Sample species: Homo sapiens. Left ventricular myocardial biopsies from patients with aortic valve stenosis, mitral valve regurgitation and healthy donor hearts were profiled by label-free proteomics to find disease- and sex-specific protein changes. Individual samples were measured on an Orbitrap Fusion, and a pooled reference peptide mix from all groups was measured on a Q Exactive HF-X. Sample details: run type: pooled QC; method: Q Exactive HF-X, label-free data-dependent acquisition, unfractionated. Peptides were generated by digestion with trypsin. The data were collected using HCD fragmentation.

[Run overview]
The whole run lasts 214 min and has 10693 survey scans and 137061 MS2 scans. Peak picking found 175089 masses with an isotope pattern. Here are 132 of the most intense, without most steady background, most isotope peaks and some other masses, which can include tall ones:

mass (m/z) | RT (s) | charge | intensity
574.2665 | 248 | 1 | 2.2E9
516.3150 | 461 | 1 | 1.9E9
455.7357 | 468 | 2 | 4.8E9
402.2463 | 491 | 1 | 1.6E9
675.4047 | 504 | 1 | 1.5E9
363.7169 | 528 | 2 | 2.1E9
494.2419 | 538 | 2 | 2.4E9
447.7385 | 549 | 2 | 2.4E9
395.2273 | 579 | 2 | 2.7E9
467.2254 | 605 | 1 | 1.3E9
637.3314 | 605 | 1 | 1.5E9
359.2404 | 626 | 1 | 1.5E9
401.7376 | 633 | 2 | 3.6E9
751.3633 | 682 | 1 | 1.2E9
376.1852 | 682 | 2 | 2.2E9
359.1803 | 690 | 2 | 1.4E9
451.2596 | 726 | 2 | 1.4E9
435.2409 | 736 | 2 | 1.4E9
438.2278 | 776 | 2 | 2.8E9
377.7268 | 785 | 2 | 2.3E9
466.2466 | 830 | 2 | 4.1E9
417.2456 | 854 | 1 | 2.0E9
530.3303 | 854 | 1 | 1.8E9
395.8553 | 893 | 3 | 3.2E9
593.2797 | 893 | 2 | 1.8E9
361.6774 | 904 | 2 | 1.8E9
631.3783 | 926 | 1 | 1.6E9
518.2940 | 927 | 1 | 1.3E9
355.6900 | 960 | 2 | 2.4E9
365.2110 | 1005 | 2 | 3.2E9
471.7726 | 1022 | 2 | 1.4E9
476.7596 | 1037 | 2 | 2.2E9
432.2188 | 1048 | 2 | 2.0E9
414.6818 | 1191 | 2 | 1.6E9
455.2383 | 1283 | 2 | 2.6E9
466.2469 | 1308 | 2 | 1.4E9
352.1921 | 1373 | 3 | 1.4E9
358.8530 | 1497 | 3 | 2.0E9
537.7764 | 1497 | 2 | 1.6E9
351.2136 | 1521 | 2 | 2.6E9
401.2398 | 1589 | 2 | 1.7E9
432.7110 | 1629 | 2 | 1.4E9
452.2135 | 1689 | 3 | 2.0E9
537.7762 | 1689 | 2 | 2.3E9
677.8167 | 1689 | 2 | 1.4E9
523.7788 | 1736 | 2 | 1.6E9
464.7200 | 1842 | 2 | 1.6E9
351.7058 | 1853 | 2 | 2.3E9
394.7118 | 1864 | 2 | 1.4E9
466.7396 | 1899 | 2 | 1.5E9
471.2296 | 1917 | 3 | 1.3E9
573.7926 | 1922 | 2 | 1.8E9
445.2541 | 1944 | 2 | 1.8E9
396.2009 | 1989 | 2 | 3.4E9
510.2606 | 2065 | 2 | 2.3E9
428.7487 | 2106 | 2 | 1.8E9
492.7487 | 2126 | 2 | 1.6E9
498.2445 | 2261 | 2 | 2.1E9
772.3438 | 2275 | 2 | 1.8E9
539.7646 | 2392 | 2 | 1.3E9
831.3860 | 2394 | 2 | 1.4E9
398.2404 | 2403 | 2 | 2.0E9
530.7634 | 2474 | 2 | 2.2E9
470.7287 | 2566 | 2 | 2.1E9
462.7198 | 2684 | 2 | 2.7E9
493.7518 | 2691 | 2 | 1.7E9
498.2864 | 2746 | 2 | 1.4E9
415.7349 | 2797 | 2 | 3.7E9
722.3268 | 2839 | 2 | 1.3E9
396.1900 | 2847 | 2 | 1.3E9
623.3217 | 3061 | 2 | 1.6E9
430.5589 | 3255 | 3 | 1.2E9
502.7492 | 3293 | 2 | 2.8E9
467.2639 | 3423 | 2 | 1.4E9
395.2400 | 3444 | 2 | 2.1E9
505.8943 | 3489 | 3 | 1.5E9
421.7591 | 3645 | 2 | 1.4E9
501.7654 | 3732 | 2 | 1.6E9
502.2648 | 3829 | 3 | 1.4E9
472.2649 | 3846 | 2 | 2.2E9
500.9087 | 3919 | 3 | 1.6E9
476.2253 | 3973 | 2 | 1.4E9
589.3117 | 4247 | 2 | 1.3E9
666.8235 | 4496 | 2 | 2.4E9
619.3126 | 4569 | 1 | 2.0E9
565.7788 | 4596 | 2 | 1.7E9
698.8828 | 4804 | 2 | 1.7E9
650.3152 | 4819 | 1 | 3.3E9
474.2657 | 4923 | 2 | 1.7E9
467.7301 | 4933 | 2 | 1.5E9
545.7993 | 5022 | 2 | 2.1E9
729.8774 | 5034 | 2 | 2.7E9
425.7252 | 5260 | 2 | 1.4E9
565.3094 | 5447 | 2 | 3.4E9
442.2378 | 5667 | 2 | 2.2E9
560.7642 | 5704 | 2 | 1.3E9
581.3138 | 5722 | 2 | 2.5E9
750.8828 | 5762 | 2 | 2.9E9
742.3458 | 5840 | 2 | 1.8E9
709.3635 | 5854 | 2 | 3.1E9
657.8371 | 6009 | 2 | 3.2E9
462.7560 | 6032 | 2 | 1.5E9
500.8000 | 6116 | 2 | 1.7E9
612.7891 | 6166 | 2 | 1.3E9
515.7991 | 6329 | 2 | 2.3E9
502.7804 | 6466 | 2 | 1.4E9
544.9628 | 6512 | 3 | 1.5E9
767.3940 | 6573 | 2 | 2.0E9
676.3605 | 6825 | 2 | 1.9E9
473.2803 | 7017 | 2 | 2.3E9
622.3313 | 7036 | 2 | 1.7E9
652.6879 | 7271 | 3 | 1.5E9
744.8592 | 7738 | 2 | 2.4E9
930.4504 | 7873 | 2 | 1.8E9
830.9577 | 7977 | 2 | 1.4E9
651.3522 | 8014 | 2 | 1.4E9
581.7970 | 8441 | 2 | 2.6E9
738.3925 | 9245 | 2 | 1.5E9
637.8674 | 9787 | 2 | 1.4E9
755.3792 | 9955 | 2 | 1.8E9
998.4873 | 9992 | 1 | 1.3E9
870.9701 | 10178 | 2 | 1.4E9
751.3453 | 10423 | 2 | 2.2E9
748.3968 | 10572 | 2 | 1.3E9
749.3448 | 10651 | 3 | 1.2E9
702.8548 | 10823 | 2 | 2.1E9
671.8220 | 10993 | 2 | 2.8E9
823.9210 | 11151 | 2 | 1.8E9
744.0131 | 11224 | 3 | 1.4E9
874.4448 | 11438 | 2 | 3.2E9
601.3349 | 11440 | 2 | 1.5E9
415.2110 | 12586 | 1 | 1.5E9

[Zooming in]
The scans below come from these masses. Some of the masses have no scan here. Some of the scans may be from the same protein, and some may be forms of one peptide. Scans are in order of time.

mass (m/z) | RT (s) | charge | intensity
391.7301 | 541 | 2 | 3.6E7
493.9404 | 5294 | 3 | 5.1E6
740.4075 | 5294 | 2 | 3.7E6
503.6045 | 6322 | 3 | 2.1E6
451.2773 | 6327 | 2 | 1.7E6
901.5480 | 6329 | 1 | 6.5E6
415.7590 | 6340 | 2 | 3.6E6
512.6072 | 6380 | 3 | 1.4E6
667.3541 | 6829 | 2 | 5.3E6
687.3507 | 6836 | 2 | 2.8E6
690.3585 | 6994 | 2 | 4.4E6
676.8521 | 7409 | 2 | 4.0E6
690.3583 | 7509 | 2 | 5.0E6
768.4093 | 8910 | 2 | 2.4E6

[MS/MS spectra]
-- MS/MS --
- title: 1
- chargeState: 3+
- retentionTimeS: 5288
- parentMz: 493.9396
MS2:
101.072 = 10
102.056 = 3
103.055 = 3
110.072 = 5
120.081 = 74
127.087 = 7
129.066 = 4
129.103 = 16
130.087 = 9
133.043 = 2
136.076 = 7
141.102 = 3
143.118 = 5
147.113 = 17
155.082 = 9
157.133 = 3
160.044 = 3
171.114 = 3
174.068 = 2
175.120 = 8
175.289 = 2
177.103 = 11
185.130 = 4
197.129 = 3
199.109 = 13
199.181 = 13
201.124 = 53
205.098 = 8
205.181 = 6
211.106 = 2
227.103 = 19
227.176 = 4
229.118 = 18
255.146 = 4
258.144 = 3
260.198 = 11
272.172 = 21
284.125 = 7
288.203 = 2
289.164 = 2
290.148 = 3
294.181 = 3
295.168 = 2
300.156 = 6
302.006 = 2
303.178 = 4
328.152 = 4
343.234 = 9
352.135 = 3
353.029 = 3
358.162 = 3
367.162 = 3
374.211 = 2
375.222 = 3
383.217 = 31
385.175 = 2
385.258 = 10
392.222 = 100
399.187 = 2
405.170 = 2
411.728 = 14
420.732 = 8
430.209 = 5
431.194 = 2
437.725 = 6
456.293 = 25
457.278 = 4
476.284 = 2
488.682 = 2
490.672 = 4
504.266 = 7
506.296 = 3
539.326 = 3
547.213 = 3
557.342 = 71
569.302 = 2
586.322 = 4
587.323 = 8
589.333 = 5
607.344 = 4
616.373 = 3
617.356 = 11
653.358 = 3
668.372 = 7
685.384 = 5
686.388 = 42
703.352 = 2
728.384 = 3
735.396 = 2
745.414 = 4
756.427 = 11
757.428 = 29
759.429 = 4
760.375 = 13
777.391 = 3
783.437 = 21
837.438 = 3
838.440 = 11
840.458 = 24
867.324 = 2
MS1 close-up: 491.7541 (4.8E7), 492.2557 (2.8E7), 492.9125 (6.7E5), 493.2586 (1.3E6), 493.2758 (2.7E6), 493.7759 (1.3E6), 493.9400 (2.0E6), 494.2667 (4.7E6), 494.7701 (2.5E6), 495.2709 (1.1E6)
Peak labels:
- 101.072: imm Q
- 102.056: imm E
- 129.103: y1-H2O
- 130.087: y1-NH3
- 136.076: imm Y
- 147.113: y1
- 260.198: y2
- 295.168: b5-H2O++
- 343.234: b3
- 375.222: y3
- 504.266: y4
- 506.296: b4
- 569.302: y9++
- 589.333: b5-H2O
- 607.344: b5
- 617.356: y5
- 728.384: y6-NH3
- 735.396: b6
- 745.414: y6
Call: KLTYTQQLEDLK
How sure: 0.90

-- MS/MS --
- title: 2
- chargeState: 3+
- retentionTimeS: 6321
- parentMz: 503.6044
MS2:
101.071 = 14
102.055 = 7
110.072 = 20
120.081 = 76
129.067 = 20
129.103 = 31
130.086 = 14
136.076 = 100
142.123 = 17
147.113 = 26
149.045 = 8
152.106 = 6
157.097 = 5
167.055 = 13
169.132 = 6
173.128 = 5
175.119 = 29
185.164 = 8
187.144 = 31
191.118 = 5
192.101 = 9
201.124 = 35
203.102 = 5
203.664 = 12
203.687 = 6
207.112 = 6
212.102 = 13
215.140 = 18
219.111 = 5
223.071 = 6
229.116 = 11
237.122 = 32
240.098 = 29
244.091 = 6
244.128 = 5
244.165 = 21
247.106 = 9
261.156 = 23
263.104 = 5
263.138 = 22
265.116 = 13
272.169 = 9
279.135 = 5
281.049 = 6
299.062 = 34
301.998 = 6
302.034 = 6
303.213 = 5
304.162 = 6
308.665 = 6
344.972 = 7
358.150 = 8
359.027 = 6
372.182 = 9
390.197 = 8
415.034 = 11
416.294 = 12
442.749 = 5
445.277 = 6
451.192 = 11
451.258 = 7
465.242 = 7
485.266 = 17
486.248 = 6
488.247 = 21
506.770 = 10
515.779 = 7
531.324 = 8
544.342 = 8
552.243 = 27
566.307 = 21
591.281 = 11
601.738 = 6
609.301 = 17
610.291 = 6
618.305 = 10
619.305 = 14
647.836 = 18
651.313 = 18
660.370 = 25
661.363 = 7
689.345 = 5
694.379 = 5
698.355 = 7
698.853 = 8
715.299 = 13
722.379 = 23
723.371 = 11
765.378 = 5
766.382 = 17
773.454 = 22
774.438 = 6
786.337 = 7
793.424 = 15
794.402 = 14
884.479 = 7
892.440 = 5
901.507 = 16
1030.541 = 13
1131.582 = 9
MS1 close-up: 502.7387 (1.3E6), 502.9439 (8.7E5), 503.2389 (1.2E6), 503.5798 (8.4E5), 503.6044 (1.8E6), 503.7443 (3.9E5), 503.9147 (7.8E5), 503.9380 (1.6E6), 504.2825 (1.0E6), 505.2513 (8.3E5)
Peak labels:
- 101.071: imm Q
- 102.055: imm E
- 136.076: imm Y
- 175.119: y1
- 187.144: a2
- 215.140: b2
- 303.213: y2
- 416.294: y3
- 442.749: y7-NH3++
- 451.258: y7++
- 506.770: y8-H2O++
- 515.779: y8++
- 531.324: y4
- 566.307: y9++
- 647.836: y10++
- 660.370: y5
- 689.345: y11-H2O++
- 698.355: y11++
- 698.853: y11++ M+1
- 773.454: y6
- 884.479: y7-NH3
- 901.507: y7
- 1030.541: y8
- 1131.582: y9
Call: LTYTQ[+0.9840]QLEDLKR
How sure: 0.99

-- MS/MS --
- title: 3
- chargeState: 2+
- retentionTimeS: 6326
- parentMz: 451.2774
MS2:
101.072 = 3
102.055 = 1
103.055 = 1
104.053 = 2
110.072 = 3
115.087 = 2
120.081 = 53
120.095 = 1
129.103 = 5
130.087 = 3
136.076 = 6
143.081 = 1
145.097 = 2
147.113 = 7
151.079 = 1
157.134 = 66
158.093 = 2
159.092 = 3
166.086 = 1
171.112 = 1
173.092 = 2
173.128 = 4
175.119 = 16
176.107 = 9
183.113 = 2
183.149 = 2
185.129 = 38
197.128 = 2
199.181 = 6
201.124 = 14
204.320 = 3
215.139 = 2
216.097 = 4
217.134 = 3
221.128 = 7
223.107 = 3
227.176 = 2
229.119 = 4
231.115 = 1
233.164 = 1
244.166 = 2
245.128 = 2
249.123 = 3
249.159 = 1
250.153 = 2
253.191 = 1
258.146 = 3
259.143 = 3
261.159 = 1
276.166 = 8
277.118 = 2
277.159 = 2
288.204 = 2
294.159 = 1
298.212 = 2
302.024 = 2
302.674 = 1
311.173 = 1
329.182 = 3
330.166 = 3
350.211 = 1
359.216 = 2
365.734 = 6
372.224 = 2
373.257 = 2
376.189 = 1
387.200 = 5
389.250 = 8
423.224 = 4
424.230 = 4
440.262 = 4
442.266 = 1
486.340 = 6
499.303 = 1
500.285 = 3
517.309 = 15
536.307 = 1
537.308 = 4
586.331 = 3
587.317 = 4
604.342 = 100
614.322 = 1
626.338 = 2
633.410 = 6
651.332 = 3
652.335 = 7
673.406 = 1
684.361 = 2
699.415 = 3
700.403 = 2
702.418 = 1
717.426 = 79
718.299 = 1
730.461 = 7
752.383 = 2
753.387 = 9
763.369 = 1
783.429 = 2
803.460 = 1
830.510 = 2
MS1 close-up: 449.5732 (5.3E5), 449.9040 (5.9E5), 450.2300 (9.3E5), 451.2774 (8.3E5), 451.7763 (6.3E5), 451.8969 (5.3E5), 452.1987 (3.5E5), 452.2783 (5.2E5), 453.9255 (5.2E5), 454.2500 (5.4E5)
Peak labels:
- 101.072: imm Q
- 157.134: a2
- 158.093: y1-NH3
- 173.128: internal IS-CO
- 175.119: y1
- 183.113: internal IS-H2O
- 185.129: b2
- 197.128: internal LT-H2O
- 199.181: internal LI-CO
- 201.124: internal IS
- 215.139: internal LT
- 216.097: internal SQ
- 227.176: internal LI
- 250.153: y4-H2O++
- 259.143: y2-NH3
- 276.166: y2
- 294.159: y5-NH3++
- 298.212: b3
- 302.674: y5++
- 311.173: internal ISQ-H2O
- 329.182: internal ISQ
- 350.211: y6-H2O++
- 359.216: y6++
- 372.224: y3-NH3
- 389.250: y3
- 442.266: internal LISQ
- 499.303: y4-H2O
- 500.285: y4-NH3
- 517.309: y4
- 586.331: y5-H2O
- 587.317: y5-NH3
- 604.342: y5
- 699.415: y6-H2O
- 700.403: y6-NH3
- 717.426: y6
- 830.510: y7
Call: ALISQLTR
How sure: 0.99

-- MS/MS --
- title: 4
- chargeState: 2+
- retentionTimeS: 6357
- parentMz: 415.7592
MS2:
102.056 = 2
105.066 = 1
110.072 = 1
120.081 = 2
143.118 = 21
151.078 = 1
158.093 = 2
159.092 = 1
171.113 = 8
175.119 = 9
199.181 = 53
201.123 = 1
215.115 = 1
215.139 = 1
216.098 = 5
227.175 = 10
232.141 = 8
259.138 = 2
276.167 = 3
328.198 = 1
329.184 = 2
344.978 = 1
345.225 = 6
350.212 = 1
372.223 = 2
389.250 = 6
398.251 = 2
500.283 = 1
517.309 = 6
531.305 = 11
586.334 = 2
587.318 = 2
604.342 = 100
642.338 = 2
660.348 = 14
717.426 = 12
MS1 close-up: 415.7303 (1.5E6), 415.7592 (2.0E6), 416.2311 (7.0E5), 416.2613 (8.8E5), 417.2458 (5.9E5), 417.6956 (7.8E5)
Against scan 3, this peptide measures about 71.04 Da lighter. Shared peaks include scan 3's y1, y2, y3, y4, y5 and y6. Moved by the same mass: that scan's b3 to 227.175 (b2 here).
Peak labels:
- 158.093: y1-NH3
- 175.119: y1
- 199.181: a2
- 201.123: internal IS
- 215.139: internal LT
- 216.098: internal SQ
- 227.175: b2
- 259.138: y2-NH3
- 276.167: y2
- 329.184: internal ISQ
- 350.212: y6-H2O++
- 372.223: y3-NH3
- 389.250: y3
- 500.283: y4-NH3
- 517.309: y4
- 586.334: y5-H2O
- 587.318: y5-NH3
- 604.342: y5
- 717.426: y6
Call: LISQLTR
How sure: 0.99

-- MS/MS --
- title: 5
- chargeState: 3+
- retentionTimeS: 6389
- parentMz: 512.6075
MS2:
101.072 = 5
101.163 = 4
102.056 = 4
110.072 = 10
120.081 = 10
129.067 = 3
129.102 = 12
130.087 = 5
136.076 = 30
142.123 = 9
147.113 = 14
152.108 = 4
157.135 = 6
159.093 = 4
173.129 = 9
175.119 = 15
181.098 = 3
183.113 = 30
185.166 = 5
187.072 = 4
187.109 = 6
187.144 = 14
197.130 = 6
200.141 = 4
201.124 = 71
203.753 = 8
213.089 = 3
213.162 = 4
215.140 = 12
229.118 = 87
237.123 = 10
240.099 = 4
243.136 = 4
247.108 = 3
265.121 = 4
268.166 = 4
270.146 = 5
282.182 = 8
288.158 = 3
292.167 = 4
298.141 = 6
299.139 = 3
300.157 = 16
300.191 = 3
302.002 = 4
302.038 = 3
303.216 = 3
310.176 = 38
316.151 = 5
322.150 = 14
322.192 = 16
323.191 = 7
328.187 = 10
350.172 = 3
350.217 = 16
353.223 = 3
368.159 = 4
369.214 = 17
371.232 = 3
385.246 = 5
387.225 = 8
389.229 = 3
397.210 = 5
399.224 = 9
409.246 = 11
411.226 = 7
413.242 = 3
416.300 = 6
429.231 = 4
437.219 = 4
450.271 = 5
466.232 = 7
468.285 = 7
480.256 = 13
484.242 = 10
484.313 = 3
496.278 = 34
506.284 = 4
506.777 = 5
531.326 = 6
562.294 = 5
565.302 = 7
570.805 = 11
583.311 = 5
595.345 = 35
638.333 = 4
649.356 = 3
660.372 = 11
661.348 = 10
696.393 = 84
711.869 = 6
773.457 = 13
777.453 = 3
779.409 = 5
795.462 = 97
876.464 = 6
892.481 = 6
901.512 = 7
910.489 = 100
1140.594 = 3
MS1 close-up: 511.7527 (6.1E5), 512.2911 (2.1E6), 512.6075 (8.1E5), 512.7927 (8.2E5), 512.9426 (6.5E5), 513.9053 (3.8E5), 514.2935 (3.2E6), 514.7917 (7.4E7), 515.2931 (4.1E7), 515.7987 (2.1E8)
Relative to scan 2, the neutral mass is about 27.01 Da heavier. The peaks in common include that scan's b2, y1, y2, y3, y4, y5, y6 and y7. Moved by the same mass, divided by the ion's charge: scan 2's y10++ to 661.348, y11++ to 711.869.
Peak labels:
- 101.072: imm Q
- 102.056: imm E
- 136.076: imm Y
- 152.108: y2++
- 175.119: y1
- 187.144: a2
- 197.130: b2-H2O
- 200.141: y3-NH3++
- 215.140: b2
- 303.216: y2
- 416.300: y3
- 506.284: y8-H2O++
- 506.777: y8-NH3++
- 531.326: y4
- 570.805: y9-H2O++
- 660.372: y5
- 661.348: y10++
- 711.869: y11++
- 773.457: y6
- 901.512: y7
- 1140.594: y9-H2O
Call: LTYT[+27.9949]QQLEDLKR
How sure: 0.70

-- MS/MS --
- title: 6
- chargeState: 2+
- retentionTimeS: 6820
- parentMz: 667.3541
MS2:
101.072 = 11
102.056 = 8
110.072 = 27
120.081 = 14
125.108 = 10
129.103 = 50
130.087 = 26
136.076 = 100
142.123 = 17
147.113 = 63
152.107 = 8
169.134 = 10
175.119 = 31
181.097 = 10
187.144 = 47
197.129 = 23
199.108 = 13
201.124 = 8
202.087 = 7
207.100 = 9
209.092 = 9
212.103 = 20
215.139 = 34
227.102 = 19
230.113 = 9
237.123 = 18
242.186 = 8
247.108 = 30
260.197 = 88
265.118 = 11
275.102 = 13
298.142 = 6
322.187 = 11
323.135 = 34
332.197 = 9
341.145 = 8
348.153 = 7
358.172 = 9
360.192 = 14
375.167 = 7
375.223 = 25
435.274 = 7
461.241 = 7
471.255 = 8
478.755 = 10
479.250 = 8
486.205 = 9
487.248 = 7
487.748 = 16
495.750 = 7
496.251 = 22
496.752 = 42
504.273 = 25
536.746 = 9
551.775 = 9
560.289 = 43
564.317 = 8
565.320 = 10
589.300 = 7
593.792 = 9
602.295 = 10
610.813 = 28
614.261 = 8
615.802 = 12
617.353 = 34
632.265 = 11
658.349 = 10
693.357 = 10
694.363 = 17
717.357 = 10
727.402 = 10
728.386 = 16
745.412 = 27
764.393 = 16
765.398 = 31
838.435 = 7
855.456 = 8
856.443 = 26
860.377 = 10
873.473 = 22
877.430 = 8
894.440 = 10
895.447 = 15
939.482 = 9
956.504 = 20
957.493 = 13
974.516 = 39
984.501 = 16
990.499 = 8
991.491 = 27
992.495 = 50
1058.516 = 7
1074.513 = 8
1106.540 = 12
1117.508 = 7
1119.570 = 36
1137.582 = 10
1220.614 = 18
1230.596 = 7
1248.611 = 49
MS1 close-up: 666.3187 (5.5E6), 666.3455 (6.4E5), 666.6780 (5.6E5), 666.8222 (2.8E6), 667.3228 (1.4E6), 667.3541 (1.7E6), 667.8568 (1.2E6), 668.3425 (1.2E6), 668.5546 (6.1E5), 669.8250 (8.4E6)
Against scan 1, the neutral mass is about 146.10 Da lighter. Recurring here: that scan's y1, y2, y3, y4, y5 and y6. Shifted by that mass: scan 1's b5 to 461.241 (b4 here), b6 to 589.300 (b5 here).
Peak labels:
- 101.072: imm Q
- 102.056: imm E
- 129.103: y1-H2O
- 130.087: y1-NH3
- 136.076: imm Y
- 147.113: y1
- 187.144: a2
- 197.129: b2-H2O
- 212.103: internal T[-18.0106]Q
- 215.139: b2
- 237.123: internal TY-CO
- 242.186: y2-H2O
- 247.108: internal YT[-18.0106]
- 260.197: y2
- 265.118: internal TY
- 348.153: internal TYT[-18.0106]
- 360.192: b3-H2O
- 375.167: internal YT[-18.0106]Q
- 375.223: y3
- 461.241: b4
- 478.755: y8++
- 504.273: y4
- 551.775: y9-NH3++
- 560.289: y9++
- 589.300: b5
- 602.295: y10-NH3++
- 610.813: y10++
- 617.353: y5
- 658.349: p-H2O++
- 717.357: b6
- 727.402: y6-H2O
- 728.386: y6-NH3
- 745.412: y6
- 855.456: y7-H2O
- 856.443: y7-NH3
- 873.473: y7
- 939.482: y8-NH3
- 956.504: y8
- 1074.513: b9
- 1119.570: y9
- 1220.614: y10
Call: LTYT[-18.0106]QQLEDLK
How sure: 0.85

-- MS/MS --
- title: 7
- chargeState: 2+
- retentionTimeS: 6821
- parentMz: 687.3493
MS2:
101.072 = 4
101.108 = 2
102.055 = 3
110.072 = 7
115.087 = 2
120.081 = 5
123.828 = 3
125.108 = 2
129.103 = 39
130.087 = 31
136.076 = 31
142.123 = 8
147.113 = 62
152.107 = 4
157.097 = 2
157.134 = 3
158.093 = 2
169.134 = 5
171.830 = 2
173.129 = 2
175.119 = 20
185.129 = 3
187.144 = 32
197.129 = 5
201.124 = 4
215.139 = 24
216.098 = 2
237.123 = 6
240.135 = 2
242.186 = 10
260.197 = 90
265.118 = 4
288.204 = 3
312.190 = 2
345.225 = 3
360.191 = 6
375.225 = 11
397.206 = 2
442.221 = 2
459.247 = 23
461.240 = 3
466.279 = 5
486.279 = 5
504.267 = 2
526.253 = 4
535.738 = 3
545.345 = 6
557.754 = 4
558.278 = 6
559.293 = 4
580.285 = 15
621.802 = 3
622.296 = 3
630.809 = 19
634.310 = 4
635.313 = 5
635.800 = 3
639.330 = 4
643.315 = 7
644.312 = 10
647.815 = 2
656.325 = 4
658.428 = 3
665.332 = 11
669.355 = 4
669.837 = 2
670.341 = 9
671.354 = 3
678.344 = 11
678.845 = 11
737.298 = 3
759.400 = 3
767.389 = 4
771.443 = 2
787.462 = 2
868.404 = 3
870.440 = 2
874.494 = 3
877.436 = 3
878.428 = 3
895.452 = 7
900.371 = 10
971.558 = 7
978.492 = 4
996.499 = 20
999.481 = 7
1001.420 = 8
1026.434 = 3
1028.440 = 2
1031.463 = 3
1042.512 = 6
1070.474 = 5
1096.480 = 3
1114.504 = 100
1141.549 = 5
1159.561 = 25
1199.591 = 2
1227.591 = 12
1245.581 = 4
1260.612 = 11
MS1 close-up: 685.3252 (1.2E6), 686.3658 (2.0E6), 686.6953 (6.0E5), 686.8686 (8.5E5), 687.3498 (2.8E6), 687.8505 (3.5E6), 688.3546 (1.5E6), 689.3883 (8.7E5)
Compared with scan 6, this peptide measures about 39.99 Da heavier. Shared peaks include scan 6's b2, y1, y2 and y3. Shifted by that mass, divided by the ion's charge: scan 6's b9 to 1114.504, y8 to 996.499, y9 to 1159.561, y9++ to 580.285, y10 to 1260.612.
Peak labels:
- 101.072: imm Q
- 101.108: imm K
- 129.103: y1-H2O
- 130.087: y1-NH3
- 136.076: imm Y
- 147.113: y1
- 187.144: a2
- 197.129: b2-H2O
- 215.139: b2
- 237.123: internal TY-CO
- 242.186: y2-H2O
- 260.197: y2
- 265.118: internal TY
- 360.191: b3-H2O
- 375.225: y3
- 461.240: b4-H2O
- 526.253: y4
- 580.285: y9++
- 621.802: y10-H2O++
- 630.809: y10++
- 639.330: y5
- 678.344: p-H2O++
- 678.845: p-H2O++ M+1
- 767.389: y6
- 877.436: y7-H2O
- 878.428: y7-NH3
- 895.452: y7
- 978.492: y8-H2O
- 996.499: y8
- 999.481: b8
- 1114.504: b9
- 1141.549: y9-H2O
- 1159.561: y9
- 1199.591: a10
- 1227.591: b10
- 1260.612: y10
Call: LTYTQQLEDLK with a sodium ion in place of a proton (+21.982 Da) (unlocalised)
How sure: 0.90

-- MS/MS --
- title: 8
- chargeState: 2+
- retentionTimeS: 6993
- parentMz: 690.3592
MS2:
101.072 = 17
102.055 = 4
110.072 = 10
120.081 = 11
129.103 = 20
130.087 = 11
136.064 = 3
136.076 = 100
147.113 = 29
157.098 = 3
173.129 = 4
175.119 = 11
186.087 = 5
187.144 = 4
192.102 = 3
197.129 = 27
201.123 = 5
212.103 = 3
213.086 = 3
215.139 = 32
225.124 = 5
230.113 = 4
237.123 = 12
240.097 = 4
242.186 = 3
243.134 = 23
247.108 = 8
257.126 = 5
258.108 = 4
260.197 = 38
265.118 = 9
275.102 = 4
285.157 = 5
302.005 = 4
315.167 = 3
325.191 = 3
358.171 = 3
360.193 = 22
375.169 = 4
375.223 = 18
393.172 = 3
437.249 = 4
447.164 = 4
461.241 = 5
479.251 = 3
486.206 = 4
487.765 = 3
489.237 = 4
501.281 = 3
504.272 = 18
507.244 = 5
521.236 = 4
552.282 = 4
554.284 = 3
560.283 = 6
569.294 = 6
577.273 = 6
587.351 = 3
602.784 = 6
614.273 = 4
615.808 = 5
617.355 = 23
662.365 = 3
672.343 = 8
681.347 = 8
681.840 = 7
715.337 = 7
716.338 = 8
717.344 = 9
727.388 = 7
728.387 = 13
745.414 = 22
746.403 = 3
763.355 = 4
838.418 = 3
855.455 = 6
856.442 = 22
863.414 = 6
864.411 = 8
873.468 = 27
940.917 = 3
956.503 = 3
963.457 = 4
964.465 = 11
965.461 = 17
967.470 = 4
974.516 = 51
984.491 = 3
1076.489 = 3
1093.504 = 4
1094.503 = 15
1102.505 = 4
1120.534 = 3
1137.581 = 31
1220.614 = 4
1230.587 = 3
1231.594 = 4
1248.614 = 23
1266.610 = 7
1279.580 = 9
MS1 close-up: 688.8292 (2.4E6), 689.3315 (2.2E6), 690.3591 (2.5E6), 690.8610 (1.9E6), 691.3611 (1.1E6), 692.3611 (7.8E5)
Peak labels:
- 101.072: imm Q
- 102.055: imm E
- 129.103: y1-H2O
- 130.087: y1-NH3
- 136.076: imm Y
- 147.113: y1
- 212.103: internal TQ-H2O
- 215.139: a2
- 225.124: b2-H2O
- 230.113: internal TQ
- 237.123: internal TY-CO
- 242.186: y2-H2O
- 243.134: b2
- 247.108: internal TY-H2O
- 257.126: internal QQ
- 260.197: y2
- 265.118: internal TY
- 358.171: internal TQQ
- 375.223: y3
- 479.251: y8-NH3++
- 487.765: y8++
- 489.237: b4-H2O
- 504.272: y4
- 507.244: b4
- 521.236: internal YTQQ
- 560.283: y9-H2O++
- 569.294: y9++
- 617.355: y5
- 681.347: p-H2O++
- 681.840: p-NH3++
- 727.388: y6-H2O
- 728.387: y6-NH3
- 745.414: y6
- 763.355: b6
- 855.455: y7-H2O
- 856.442: y7-NH3
- 873.468: y7
- 956.503: y8-H2O
- 974.516: y8
- 1102.505: b9-H2O
- 1120.534: b9
- 1137.581: y9
- 1220.614: y10-H2O
Call: [+27.9949]-LTYTQQLEDLK
How sure: 0.50
Not ruled out: LT[+27.9949]YTQQLEDLK (prob. 0.40)
Localization is not certain.

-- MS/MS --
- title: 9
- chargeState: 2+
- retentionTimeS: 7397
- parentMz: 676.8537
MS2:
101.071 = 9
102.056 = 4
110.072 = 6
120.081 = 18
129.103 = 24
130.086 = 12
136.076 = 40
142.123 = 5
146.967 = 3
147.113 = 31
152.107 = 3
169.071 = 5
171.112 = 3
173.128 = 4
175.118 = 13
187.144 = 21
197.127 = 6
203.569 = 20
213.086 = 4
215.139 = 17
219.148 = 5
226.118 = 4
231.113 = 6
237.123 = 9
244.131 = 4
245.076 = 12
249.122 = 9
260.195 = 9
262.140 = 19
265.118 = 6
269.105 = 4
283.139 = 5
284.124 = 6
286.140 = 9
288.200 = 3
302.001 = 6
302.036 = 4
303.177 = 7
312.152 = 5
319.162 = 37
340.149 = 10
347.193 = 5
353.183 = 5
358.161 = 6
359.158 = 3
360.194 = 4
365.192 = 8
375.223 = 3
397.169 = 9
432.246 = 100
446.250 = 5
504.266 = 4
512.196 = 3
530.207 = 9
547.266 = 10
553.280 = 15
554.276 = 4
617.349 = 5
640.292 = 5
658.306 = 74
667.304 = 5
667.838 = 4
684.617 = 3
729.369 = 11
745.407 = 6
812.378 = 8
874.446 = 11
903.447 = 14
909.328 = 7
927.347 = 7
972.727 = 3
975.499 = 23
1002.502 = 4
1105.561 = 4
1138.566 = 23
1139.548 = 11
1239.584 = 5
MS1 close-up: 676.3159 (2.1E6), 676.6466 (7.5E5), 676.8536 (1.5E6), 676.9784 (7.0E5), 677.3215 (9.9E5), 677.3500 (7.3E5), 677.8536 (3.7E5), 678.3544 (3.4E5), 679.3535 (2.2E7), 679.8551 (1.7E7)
Relative to scan 2, the neutral mass is about 156.10 Da lighter. The peaks in common include scan 2's b2. Moved by the same mass: scan 2's y2 to 147.113 (y1 here), y3 to 260.195 (y2 here), y4 to 375.223 (y3 here), y5 to 504.266 (y4 here), y6 to 617.349 (y5 here).
Peak labels:
- 101.071: imm Q
- 102.056: imm E
- 129.103: y1-H2O
- 130.086: y1-NH3
- 136.076: imm Y
- 147.113: y1
- 187.144: a2
- 197.127: b2-H2O
- 215.139: b2
- 260.195: y2
- 340.149: internal LED-H2O
- 358.161: internal LED
- 359.158: internal TQ[+0.9840]Q
- 360.194: b3-H2O
- 375.223: y3
- 504.266: y4
- 617.349: y5
- 667.838: p-H2O++
- 745.407: y6
- 874.446: y7
- 975.499: y8
- 1138.566: y9
Call: LTYTQ[+0.9840]QLEDLK
How sure: 0.95

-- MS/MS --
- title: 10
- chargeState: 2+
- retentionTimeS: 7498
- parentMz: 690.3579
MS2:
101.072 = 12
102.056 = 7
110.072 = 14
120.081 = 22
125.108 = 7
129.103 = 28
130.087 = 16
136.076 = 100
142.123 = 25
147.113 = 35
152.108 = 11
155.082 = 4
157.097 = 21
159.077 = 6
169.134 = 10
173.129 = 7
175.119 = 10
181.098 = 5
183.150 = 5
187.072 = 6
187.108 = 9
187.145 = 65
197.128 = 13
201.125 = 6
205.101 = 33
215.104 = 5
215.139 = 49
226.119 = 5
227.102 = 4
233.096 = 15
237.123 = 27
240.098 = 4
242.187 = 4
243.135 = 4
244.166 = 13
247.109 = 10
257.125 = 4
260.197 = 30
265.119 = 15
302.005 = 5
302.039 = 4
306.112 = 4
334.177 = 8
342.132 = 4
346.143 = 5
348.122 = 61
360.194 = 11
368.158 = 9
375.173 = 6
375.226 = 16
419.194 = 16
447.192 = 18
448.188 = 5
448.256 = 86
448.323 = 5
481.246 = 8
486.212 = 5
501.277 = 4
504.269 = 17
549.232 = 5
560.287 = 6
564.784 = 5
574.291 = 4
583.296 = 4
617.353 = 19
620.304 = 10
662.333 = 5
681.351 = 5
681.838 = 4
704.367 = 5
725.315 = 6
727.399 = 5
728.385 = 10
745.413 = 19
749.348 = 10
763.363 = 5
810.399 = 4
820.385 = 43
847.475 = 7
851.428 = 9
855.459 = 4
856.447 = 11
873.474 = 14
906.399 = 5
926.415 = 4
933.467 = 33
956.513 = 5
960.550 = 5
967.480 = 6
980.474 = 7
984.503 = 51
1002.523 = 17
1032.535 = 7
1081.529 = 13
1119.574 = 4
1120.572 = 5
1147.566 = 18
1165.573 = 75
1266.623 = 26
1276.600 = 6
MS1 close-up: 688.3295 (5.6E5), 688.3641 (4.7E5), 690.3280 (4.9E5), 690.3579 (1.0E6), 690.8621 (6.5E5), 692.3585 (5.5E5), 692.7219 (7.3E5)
Relative to scan 7, the neutral mass is about 6.02 Da heavier. Recurring here: that scan's b2, y1, y2 and y3. Shifted by that mass, divided by the ion's charge: scan 7's y8 to 1002.523, y9 to 1165.573, y9++ to 583.296, y10 to 1266.623.
Peak labels:
- 101.072: imm Q
- 102.056: imm E
- 129.103: y1-H2O
- 130.087: y1-NH3
- 136.076: imm Y
- 147.113: y1
- 187.145: a2
- 197.128: b2-H2O
- 215.139: b2
- 237.123: internal TY-CO
- 242.187: y2-H2O
- 243.135: internal LE
- 247.109: internal TY-H2O
- 257.125: internal QQ
- 260.197: y2
- 265.119: internal TY
- 360.194: b3-H2O
- 375.226: y3
- 504.269: y4
- 549.232: internal YT[+27.9949]QQ
- 574.291: y9-H2O++
- 583.296: y9++
- 617.353: y5
- 681.351: p-H2O++
- 681.838: p-NH3++
- 727.399: y6-H2O
- 728.385: y6-NH3
- 745.413: y6
- 763.363: b6
- 855.459: y7-H2O
- 856.447: y7-NH3
- 873.474: y7
- 984.503: y8-H2O
- 1002.523: y8
- 1147.566: y9-H2O
- 1165.573: y9
- 1266.623: y10
Call: LTYT[+27.9949]QQLEDLK
How sure: 0.90

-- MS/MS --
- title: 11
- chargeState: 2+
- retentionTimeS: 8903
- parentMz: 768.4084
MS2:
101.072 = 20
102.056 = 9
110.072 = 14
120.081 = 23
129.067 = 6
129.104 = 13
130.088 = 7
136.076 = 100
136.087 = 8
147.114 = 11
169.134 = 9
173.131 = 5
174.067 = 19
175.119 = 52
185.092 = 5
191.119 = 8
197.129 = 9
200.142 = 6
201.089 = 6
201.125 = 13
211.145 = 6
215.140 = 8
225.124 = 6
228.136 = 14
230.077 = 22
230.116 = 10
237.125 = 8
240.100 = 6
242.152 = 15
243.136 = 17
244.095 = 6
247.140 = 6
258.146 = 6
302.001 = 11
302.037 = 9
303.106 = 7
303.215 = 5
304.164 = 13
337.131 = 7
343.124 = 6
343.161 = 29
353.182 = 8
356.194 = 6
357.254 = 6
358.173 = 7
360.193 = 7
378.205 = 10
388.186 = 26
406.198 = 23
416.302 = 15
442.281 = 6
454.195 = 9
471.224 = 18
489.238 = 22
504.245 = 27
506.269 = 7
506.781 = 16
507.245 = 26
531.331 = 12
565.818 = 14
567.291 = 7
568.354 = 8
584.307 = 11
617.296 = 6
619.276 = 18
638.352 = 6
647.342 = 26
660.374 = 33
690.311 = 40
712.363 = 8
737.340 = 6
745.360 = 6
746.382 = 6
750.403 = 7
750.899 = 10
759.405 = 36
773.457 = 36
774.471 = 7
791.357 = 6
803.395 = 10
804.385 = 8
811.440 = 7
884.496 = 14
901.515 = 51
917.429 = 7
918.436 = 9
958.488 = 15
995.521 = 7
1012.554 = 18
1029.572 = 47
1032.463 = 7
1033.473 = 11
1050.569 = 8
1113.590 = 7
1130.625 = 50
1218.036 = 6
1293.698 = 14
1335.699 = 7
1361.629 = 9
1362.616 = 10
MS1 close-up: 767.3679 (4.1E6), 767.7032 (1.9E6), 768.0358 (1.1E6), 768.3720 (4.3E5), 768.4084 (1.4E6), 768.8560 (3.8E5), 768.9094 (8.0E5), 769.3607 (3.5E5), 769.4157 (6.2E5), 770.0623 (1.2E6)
Compared with scan 10, this peptide measures about 156.10 Da heavier. Moved by the same mass: that scan's y1 to 303.215 (y2 here), y2 to 416.302 (y3 here), y3 to 531.331 (y4 here), y4 to 660.374 (y5 here), y5 to 773.457 (y6 here).
Peak labels:
- 101.072: imm Q
- 102.056: imm E
- 136.076: imm Y
- 175.119: y1
- 215.140: a2
- 225.124: b2-H2O
- 230.116: internal TQ
- 242.152: internal QL
- 243.136: b2
- 303.215: y2
- 358.173: internal TQQ
- 378.205: a3
- 388.186: b3-H2O
- 406.198: b3
- 416.302: y3
- 489.238: b4-H2O
- 506.781: y8-NH3++
- 507.245: b4
- 531.331: y4
- 565.818: y9++
- 617.296: b5-H2O
- 638.352: y10-H2O++
- 647.342: y10++
- 660.374: y5
- 745.360: b6-H2O
- 759.405: p-H2O++
- 773.457: y6
- 884.496: y7-NH3
- 901.515: y7
- 1012.554: y8-NH3
- 1029.572: y8
- 1113.590: y9-NH3
- 1130.625: y9
- 1293.698: y10
Call: [+27.9949]-LTYTQQLEDLKR
How sure: 0.80
Not ruled out: LT[+27.9949]YTQQLEDLKR (prob. 0.05)
Localization is not certain.

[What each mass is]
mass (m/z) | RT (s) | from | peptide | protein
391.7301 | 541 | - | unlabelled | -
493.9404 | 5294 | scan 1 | KLTYTQQLEDLK | MYH7
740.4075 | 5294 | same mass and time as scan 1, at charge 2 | KLTYTQQLEDLK | MYH7
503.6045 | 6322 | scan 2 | LTYTQ[+0.9840]QLEDLKR | MYH7
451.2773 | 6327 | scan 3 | ALISQLTR | MYH7 (or a close relative)
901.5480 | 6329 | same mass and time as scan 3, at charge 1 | ALISQLTR | MYH7 (or a close relative)
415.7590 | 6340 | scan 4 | LISQLTR | MYH7 (or a close relative)
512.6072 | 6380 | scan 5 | LTYT[+27.9949]QQLEDLKR (uncertain) | MYH7, if the peptide is right
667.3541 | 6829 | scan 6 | LTYT[-18.0106]QQLEDLK | MYH7
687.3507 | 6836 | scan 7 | LTYTQQLEDLK plus a sodium ion in place of a proton (+21.982 Da), site not determined | MYH7
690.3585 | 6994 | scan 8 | [+27.9949]-LTYTQQLEDLK (site uncertain) | MYH7
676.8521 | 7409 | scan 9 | LTYTQ[+0.9840]QLEDLK | MYH7
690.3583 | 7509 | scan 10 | LTYT[+27.9949]QQLEDLK | MYH7
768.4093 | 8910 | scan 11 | [+27.9949]-LTYTQQLEDLKR (site uncertain) | MYH7

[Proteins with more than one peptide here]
- Scans 1, 2, 3, 4, 6, 7, 8, 9, 10 and 11: 5 peptides of Myosin-7 (MYH7, P12883). These scans cover residues 1296-1303 and 1305-1317 of its 1935 residues. 2 of the peptides could also come from a close relative. Scan 5 may belong here too.